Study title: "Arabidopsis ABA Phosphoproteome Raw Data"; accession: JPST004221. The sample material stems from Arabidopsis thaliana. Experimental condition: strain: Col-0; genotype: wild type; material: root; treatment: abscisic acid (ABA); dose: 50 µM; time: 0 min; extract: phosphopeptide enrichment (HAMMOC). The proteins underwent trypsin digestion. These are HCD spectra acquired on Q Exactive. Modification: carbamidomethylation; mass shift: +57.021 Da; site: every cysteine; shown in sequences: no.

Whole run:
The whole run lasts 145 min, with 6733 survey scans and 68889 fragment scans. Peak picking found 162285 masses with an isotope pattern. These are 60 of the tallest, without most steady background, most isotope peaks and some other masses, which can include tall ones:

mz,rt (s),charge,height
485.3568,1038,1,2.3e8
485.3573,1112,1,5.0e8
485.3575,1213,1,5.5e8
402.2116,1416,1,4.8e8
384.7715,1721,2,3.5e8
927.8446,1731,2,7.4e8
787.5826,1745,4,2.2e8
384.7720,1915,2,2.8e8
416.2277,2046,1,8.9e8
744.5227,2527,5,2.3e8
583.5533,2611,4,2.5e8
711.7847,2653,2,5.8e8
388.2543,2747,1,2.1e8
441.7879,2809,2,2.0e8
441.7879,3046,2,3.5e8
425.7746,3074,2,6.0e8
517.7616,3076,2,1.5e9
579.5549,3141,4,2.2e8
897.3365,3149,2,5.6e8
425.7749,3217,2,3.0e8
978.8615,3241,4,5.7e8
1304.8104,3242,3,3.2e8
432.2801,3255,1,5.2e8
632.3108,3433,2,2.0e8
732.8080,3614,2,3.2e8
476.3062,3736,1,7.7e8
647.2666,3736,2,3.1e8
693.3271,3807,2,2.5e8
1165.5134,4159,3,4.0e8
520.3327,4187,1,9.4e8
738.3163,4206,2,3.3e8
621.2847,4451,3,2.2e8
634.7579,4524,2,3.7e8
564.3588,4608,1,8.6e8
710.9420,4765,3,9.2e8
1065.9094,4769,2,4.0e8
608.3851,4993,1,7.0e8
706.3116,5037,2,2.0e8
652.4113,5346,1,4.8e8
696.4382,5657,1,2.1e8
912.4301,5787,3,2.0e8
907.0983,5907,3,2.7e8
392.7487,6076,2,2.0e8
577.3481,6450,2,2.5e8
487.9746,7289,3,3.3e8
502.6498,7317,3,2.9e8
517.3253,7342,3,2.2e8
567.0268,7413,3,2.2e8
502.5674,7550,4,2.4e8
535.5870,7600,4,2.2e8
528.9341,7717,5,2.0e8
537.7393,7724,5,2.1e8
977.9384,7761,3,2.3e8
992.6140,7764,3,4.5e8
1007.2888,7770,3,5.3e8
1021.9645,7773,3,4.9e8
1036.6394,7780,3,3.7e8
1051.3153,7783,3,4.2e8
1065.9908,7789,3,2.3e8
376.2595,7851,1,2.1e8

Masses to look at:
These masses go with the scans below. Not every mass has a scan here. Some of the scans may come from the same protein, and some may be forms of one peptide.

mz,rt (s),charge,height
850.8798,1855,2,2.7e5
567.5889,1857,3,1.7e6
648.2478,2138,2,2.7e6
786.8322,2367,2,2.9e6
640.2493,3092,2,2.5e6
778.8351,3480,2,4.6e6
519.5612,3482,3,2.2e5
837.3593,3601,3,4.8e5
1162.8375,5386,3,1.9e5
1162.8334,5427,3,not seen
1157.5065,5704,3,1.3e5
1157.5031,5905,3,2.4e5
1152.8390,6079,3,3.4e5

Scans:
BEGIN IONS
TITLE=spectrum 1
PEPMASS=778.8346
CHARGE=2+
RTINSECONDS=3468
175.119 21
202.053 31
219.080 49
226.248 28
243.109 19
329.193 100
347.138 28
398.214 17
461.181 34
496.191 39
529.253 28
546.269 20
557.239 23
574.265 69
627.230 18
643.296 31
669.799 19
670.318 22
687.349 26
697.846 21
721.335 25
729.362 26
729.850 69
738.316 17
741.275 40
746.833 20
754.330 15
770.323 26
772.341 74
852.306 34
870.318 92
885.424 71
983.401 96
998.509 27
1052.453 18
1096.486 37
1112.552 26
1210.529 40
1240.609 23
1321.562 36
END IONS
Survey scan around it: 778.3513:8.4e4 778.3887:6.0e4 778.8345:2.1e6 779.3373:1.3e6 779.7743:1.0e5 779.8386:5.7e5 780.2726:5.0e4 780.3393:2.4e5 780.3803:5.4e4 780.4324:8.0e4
Labelled peaks:
y1 +R	175.119
y3 +PG	329.193
y4 +S[+79.9663]	496.191
y5 +M	627.230
y6 +N	741.275
y7 +E	870.318
y8 +I	983.401
y9 +L	1096.486
y10 +N	1210.529
y11^2+ +Q	669.799
b2 +AM[+15.9949]	219.080
b3 +Q	347.138
b4 +N	461.181
b5 +L	574.265
b6 +I	687.349
y4-98	398.214
y5-98	529.253
y6-98	643.296
y7-98	772.341
y7-18	852.306
y8-98	885.424
y9-98	998.509
y10-98	1112.552
y11-98	1240.609
y11-17	1321.562
b5-17	557.239
b6-17	670.318
a5	546.269
prec-98^2+	729.850
prec-64^2+	746.833
prec-17^2+	770.323
int. QN	243.109
Leading candidate: AM[+15.9949]QNLIENMS[+79.9663]PGR
Probability: 99%

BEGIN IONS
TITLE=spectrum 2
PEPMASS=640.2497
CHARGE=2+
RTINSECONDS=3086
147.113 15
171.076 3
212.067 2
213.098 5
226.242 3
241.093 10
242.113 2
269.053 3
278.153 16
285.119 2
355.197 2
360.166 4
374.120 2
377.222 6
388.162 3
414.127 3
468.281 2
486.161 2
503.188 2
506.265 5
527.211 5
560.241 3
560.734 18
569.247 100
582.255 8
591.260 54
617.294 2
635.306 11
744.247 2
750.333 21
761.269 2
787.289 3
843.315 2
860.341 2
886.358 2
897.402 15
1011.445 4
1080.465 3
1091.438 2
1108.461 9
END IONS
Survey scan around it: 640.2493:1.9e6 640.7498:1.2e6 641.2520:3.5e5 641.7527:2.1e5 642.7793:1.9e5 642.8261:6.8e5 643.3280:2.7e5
Labelled peaks:
y1 +K	147.113
y2 +M	278.153
y3 +V	377.222
y4 +E	506.265
y5 +E	635.306
y6 +D	750.333
y7 +F	897.402
y8 +N	1011.445
b2 +TS[+79.9663]	269.053
y5-18	617.294
y9-98	1080.465
b2-98	171.076
b3-98	285.119
prec-98^2+	591.260
int. DEE	374.120
Leading candidate: TS[+79.9663]NFDEEVMK
Probability: 75%
Could also be: T[+79.9663]SNFDEEVMK (prob. 20%)
Positional isomers that this scan does not fully resolve.

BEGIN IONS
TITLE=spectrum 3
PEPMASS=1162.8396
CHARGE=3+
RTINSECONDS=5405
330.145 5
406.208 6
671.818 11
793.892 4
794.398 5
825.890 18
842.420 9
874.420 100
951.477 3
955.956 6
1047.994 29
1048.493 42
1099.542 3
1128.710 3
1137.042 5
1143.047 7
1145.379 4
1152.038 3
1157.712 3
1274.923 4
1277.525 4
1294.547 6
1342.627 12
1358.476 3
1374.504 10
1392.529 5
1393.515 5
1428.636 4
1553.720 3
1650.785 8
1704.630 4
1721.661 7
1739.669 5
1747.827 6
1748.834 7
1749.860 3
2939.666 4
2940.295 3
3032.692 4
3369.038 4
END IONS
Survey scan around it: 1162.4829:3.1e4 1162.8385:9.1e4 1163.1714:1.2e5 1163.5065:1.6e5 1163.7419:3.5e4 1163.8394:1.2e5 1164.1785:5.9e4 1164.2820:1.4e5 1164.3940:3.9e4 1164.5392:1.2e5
Labelled peaks:
y11	951.477
y14 +PM[+15.9949]F	1342.627
y14^2+	671.818
y16 +PN	1553.720
y17 +P	1650.785
y17^2+	825.890
y18 +P	1747.827
y18^2+	874.420
y19^2+ +Y	955.956
y21^2+ +PS	1047.994
b12	1392.529
b15 +PSY	1739.669
y17-64^2+	793.892
y18-64^2+	842.420
b12-98	1294.547
b12-18	1374.504
b15-18	1721.661
int. PPPN	406.208
y17-64^2+ iso1	794.398
y21^2+ iso1	1048.493
y18 iso1	1748.834
Leading candidate: S[+79.9663]M[+15.9949]SGELYNNNSVPSYPPPNPM[+15.9949]FTGSTSGASGVK
Probability: 25%
Could also be: SM[+15.9949]S[+79.9663]GELYNNNSVPSYPPPNPM[+15.9949]FTGSTSGASGVK (prob. 15%); SM[+15.9949]SGELYNNNS[+79.9663]VPSYPPPNPM[+15.9949]FTGSTSGASGVK (prob. 10%); SM[+15.9949]SGELY[+79.9663]NNNSVPSYPPPNPM[+15.9949]FTGSTSGASGVK (prob. 10%)
Positional isomers that this scan does not fully resolve.

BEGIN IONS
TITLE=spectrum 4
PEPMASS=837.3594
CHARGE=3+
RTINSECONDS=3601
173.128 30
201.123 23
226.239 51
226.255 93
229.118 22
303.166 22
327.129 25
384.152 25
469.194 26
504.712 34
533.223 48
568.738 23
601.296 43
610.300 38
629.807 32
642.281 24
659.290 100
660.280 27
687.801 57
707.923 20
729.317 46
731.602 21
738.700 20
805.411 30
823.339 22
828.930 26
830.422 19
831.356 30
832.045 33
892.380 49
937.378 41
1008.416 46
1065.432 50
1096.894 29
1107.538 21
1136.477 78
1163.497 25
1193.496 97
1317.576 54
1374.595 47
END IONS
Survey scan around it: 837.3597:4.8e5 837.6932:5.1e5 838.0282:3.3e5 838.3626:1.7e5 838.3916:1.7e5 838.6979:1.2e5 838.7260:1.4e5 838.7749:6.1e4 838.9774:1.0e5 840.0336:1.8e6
Labelled peaks:
y5	642.281
y6 +S	729.317
y7 +Y	892.380
y10 +GDV	1163.497
y12 +PG	1317.576
y12^2+	659.290
y13 +G	1374.595
y13^2+	687.801
b7	823.339
b9 +GG	937.378
b9^2+	469.194
b10 +A	1008.416
b10^2+	504.712
b11 +G	1065.432
b11^2+	533.223
b12 +A	1136.477
b12^2+	568.738
b13 +G	1193.496
y3-98	303.166
y12-98^2+	610.300
prec-18^3+	831.356
int. SL-28	173.128
int. SL	201.123
int. PGGD	327.129
Leading candidate: HGYTNSYGGAGAGPGGDVYSLQS[+79.9663]SK
Probability: 50%
Could also be: HGYTNSYGGAGAGPGGDVYSLQSS[+79.9663]K (prob. 45%)
Positional isomers that this scan does not fully resolve.

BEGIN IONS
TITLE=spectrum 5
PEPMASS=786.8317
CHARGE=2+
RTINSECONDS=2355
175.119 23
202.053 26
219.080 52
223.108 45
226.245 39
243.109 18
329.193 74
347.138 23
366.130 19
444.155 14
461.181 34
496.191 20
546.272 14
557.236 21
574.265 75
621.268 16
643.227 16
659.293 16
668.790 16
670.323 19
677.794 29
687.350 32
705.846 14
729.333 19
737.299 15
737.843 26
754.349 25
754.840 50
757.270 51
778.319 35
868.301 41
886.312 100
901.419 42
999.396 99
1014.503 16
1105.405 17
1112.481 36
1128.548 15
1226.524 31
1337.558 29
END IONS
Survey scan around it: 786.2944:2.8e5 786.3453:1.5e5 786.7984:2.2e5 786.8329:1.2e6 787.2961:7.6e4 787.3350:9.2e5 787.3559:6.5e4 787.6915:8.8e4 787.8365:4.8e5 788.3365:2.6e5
Compared with scan 1, the neutral mass is about 15.99 Da heavier. Recurring here: scan 1's b2, b3, b4, b5, b6, y1, y3 and y4. Shifted by that mass: that scan's y5 to 643.227, y6 to 757.270, y7 to 886.312, y8 to 999.396, y9 to 1112.481.
Labelled peaks:
y1 +R	175.119
y3 +PG	329.193
y4 +S[+79.9663]	496.191
y5 +M[+15.9949]	643.227
y6 +N	757.270
y7 +E	886.312
y8 +I	999.396
y9 +L	1112.481
y10 +N	1226.524
y11^2+ +Q	677.794
b2 +AM[+15.9949]	219.080
b3 +Q	347.138
b4 +N	461.181
b5 +L	574.265
b6 +I	687.350
y6-98	659.293
y7-18	868.301
y8-98	901.419
y9-98	1014.503
y10-98	1128.548
y11-17	1337.558
y11-18^2+	668.790
b4-17	444.155
b5-17	557.236
b6-17	670.323
a5	546.272
prec-98^2+	737.843
prec-17^2+	778.319
int. QN	243.109
Leading candidate: AM[+15.9949]QNLIENM[+15.9949]S[+79.9663]PGR
Probability: 99%

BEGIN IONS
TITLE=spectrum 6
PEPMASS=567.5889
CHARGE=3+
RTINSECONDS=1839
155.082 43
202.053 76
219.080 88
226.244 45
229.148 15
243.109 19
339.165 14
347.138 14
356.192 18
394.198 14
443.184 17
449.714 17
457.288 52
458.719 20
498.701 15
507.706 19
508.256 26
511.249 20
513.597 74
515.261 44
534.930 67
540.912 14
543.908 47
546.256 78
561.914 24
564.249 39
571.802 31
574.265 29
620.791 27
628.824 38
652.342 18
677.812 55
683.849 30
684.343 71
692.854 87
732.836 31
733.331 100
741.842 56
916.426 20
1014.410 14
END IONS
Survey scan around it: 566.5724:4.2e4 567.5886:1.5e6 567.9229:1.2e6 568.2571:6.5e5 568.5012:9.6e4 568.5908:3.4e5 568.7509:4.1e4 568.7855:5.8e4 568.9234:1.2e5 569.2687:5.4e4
Compared with scan 5, this peptide measures about 128.10 Da heavier. The peaks in common include scan 5's b2, b3 and b5. Shifted by that mass, divided by the ion's charge: scan 5's y3 to 457.288 (y4 here), y7 to 1014.410 (y8 here), y11^2+ to 741.842 (y12^2+ here).
Labelled peaks:
y4	457.288
y4^2+	229.148
y7^2+ +NM[+15.9949]S[+79.9663]	443.184
y8 +E	1014.410
y8^2+	507.706
y9^2+ +I	564.249
y10^2+ +L	620.791
y11^2+ +N	677.812
y12^2+ +Q	741.842
y13^3+ +M[+15.9949]	543.908
b2 +AM[+15.9949]	219.080
b3 +Q	347.138
b5 +NL	574.265
y7-98^2+	394.198
y8-98	916.426
y8-98^2+	458.719
y8-18^2+	498.701
y9-98^2+	515.261
y10-98^2+	571.802
y11-98^2+	628.824
y12-98^2+	692.854
y12-18^2+	732.836
y12-17^2+	733.331
b2-64	155.082
prec-98^3+	534.930
prec-64^3+	546.256
prec-17^3+	561.914
int. QN	243.109
int. QNL	356.192
Leading candidate: AM[+15.9949]QNLIENM[+15.9949]S[+79.9663]PGRK
Probability: 99%

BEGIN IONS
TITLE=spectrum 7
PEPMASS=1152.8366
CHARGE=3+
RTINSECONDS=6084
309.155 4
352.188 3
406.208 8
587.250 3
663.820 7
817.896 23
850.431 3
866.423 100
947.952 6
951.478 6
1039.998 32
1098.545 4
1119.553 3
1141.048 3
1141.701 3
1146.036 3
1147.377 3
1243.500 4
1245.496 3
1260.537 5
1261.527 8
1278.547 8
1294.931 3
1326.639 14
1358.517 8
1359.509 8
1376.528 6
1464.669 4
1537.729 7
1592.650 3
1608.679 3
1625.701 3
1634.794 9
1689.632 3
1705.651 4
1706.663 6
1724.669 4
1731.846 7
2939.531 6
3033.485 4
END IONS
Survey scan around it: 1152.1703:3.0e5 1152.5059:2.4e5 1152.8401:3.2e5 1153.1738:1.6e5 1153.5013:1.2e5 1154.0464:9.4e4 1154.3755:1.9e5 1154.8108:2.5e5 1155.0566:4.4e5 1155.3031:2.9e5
Labelled peaks:
y10	850.431
y11 +T	951.478
y12 +F	1098.545
y14 +PM	1326.639
y14^2+	663.820
y16 +PN	1537.729
y17 +P	1634.794
y17^2+	817.896
y18 +P	1731.846
y18^2+	866.423
y19^2+ +Y	947.952
y21^2+ +PS	1039.998
b12	1376.528
b6-98	587.250
b12-98	1278.547
b12-18	1358.517
b12-17	1359.509
b15-98	1625.701
b15-18	1705.651
b15-17	1706.663
int. PPN	309.155
int. PPPN	406.208
Leading candidate: S[+79.9663]MSGELYNNNSVPSYPPPNPMFTGSTSGASGVK at M+2
Probability: 65%
Could also be: SMS[+79.9663]GELYNNNSVPSYPPPNPMFTGSTSGASGVK at M+2 (prob. 15%); SMSGELYNNNS[+79.9663]VPSYPPPNPMFTGSTSGASGVK at M+2 (prob. 5%)
Positional isomers that this scan does not fully resolve.

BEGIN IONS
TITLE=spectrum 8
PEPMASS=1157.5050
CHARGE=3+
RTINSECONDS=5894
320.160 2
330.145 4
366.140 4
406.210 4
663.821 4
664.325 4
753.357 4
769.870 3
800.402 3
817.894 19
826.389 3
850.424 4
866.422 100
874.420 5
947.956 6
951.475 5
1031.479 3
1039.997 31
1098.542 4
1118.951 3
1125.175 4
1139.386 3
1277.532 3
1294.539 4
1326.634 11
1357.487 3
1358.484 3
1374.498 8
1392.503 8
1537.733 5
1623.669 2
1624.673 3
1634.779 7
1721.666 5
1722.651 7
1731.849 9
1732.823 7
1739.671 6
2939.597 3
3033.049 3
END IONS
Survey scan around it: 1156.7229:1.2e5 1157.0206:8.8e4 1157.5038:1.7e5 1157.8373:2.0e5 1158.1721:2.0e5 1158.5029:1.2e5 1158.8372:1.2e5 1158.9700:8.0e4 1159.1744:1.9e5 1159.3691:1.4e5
Labelled peaks:
y10	850.424
y11 +T	951.475
y12 +F	1098.542
y14 +PM	1326.634
y14^2+	663.821
y16 +PN	1537.733
y17 +P	1634.779
y17^2+	817.894
y18 +P	1731.849
y18^2+	866.422
y19^2+ +Y	947.956
y21^2+ +PS	1039.997
b12	1392.503
b15 +PSY	1739.671
y21-17^2+	1031.479
b12-98	1294.539
b12-18	1374.498
int. PPPN	406.210
y14^2+ iso1	664.325
Leading candidate: S[+79.9663]M[+15.9949]SGELYNNNSVPSYPPPNPMFTGSTSGASGVK
Probability: 45%
Could also be: SM[+15.9949]S[+79.9663]GELYNNNSVPSYPPPNPMFTGSTSGASGVK (prob. 25%); SM[+15.9949]SGELYNNNS[+79.9663]VPSYPPPNPMFTGSTSGASGVK (prob. 15%); SM[+15.9949]SGELY[+79.9663]NNNSVPSYPPPNPMFTGSTSGASGVK (prob. 5%)
Positional isomers that this scan does not fully resolve.

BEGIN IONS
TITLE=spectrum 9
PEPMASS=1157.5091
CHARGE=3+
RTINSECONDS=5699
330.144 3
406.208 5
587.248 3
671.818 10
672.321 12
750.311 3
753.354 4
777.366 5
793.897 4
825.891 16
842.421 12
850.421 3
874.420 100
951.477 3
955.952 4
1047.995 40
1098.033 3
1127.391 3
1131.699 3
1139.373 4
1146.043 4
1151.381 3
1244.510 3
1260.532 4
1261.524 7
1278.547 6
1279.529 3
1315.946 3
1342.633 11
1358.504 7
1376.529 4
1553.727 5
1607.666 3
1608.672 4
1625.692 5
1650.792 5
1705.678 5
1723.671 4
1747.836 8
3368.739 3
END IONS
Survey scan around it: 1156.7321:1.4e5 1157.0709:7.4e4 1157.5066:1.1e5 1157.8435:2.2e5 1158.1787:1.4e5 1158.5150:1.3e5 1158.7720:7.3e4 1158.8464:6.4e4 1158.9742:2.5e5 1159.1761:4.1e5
Labelled peaks:
y10	850.421
y11 +T	951.477
y14 +PM[+15.9949]F	1342.633
y14^2+	671.818
y16 +PN	1553.727
y16^2+	777.366
y17 +P	1650.792
y17^2+	825.891
y18 +P	1747.836
y18^2+	874.420
y19^2+ +Y	955.952
y21^2+ +PS	1047.995
b12	1376.529
b15 +PSY	1723.671
y17-64^2+	793.897
y18-64^2+	842.421
b6-98	587.248
b7-98	750.311
b12-98	1278.547
b12-18	1358.504
b15-98	1625.692
int. PPPN	406.208
y14^2+ iso1	672.321
Leading candidate: S[+79.9663]MSGELYNNNSVPSYPPPNPM[+15.9949]FTGSTSGASGVK
Probability: 50%
Could also be: SMS[+79.9663]GELYNNNSVPSYPPPNPM[+15.9949]FTGSTSGASGVK (prob. 30%); SMSGELYNNNS[+79.9663]VPSYPPPNPM[+15.9949]FTGSTSGASGVK (prob. 10%)
Positional isomers that this scan does not fully resolve.

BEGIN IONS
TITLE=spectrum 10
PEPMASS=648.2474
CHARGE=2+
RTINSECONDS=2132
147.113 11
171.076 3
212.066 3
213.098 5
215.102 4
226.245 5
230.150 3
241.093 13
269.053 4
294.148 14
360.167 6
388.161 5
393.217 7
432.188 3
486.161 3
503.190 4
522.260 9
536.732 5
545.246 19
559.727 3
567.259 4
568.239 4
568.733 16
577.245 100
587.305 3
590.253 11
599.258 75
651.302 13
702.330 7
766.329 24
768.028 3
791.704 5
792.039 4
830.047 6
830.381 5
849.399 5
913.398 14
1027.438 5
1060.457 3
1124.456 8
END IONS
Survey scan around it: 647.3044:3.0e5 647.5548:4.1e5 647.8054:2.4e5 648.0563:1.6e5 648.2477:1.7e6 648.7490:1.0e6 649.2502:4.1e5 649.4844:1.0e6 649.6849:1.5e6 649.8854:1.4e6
Labelled peaks:
y1 +K	147.113
y2 +M[+15.9949]	294.148
y3 +V	393.217
y4 +E	522.260
y5 +E	651.302
y6 +D	766.329
y7 +F	913.398
y8 +N	1027.438
b2 +TS[+79.9663]	269.053
y2-64	230.150
y5-64	587.305
y6-64	702.330
y7-64	849.399
b2-98	171.076
b4-98	432.188
prec-98^2+	599.258
Leading candidate: TS[+79.9663]NFDEEVM[+15.9949]K
Probability: 60%
Could also be: T[+79.9663]SNFDEEVM[+15.9949]K (prob. 35%)
Positional isomers that this scan does not fully resolve.

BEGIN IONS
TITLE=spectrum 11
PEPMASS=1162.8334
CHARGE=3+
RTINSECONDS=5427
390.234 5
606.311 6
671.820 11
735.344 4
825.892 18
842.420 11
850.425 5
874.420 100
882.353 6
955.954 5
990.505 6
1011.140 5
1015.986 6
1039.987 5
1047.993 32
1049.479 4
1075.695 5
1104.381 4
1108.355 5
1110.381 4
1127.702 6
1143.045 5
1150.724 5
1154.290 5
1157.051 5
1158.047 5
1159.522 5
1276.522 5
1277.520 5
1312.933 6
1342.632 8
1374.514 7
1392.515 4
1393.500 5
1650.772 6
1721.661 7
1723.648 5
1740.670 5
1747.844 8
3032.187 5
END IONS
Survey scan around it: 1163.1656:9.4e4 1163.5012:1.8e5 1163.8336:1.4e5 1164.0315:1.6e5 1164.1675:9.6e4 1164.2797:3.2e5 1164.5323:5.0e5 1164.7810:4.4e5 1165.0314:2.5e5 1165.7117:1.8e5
Labelled peaks:
y4	390.234
y10	850.425
y14	1342.632
y14^2+	671.820
y17 +PPN	1650.772
y17^2+	825.892
y18 +P	1747.844
y18^2+	874.420
y19^2+ +Y	955.954
y21^2+ +PS	1047.993
b12	1392.515
y18-64^2+	842.420
b12-18	1374.514
b15-18	1721.661
Leading candidate: SM[+15.9949]SGELY[+79.9663]NNNSVPSYPPPNPM[+15.9949]FTGSTSGASGVK
Probability: 30%
Could also be: S[+79.9663]M[+15.9949]SGELYNNNSVPSYPPPNPM[+15.9949]FTGSTSGASGVK (prob. 15%); SM[+15.9949]S[+79.9663]GELYNNNSVPSYPPPNPM[+15.9949]FTGSTSGASGVK (prob. 5%); SM[+15.9949]SGELYNNNS[+79.9663]VPSYPPPNPM[+15.9949]FTGSTSGASGVK (prob. 5%)
Positional isomers that this scan does not fully resolve.

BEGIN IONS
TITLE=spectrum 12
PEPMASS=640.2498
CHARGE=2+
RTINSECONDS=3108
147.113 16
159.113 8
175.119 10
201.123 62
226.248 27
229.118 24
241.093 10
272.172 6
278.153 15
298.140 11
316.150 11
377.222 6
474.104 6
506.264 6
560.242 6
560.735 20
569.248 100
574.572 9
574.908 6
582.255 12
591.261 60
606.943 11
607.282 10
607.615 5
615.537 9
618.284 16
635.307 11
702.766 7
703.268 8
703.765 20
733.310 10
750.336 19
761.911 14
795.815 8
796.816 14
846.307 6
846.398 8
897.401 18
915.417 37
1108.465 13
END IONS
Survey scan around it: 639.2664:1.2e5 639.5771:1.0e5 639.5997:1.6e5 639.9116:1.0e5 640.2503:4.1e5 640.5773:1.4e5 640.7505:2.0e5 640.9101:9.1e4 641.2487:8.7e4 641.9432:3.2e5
Labelled peaks:
y1 +K	147.113
y2 +M	278.153
y3 +V	377.222
y4 +E	506.264
y5 +E	635.307
y6 +D	750.336
y7 +F	897.401
y5-17	618.284
y6-17	733.310
prec-98^2+	591.261
Leading candidate: TS[+79.9663]NFDEEVMK
Probability: 55%
Could also be: T[+79.9663]SNFDEEVMK (prob. 45%)
Positional isomers that this scan does not fully resolve.

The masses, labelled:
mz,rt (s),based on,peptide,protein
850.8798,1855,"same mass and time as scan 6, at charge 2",AM[+15.9949]QNLIENM[+15.9949]S[+79.9663]PGRK,PIN2
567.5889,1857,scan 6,AM[+15.9949]QNLIENM[+15.9949]S[+79.9663]PGRK,PIN2
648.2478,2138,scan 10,TS[+79.9663]NFDEEVM[+15.9949]K (site uncertain),PIN2
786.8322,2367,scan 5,AM[+15.9949]QNLIENM[+15.9949]S[+79.9663]PGR,PIN2
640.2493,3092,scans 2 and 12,TS[+79.9663]NFDEEVMK (site uncertain),PIN2
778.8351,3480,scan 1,AM[+15.9949]QNLIENMS[+79.9663]PGR,PIN2
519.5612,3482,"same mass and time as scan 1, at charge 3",AM[+15.9949]QNLIENMS[+79.9663]PGR,PIN2
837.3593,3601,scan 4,HGYTNSYGGAGAGPGGDVYSLQS[+79.9663]SK (site uncertain),PIN2
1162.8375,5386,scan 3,S[+79.9663]M[+15.9949]SGELYNNNSVPSYPPPNPM[+15.9949]FTGSTSGASGVK (only a guess),"PIN2, if the peptide is right"
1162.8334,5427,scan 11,SM[+15.9949]SGELY[+79.9663]NNNSVPSYPPPNPM[+15.9949]FTGSTSGASGVK (only a guess),"PIN2, if the peptide is right"
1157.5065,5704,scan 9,S[+79.9663]MSGELYNNNSVPSYPPPNPM[+15.9949]FTGSTSGASGVK (site uncertain),PIN2
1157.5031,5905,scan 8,S[+79.9663]M[+15.9949]SGELYNNNSVPSYPPPNPMFTGSTSGASGVK (site uncertain),PIN2
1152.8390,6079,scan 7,S[+79.9663]MSGELYNNNSVPSYPPPNPMFTGSTSGASGVK at M+2 (site uncertain),PIN2

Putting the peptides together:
- Scans 1, 2, 4, 5, 6, 7, 8, 9, 10 and 12: 5 peptides of Auxin efflux carrier component 2 (PIN2, Q9LU77). These scans cover residues 279-303, 309-318, 329-361 and 430-443 of its 647 residues. Scans 3 and 11 may belong here too.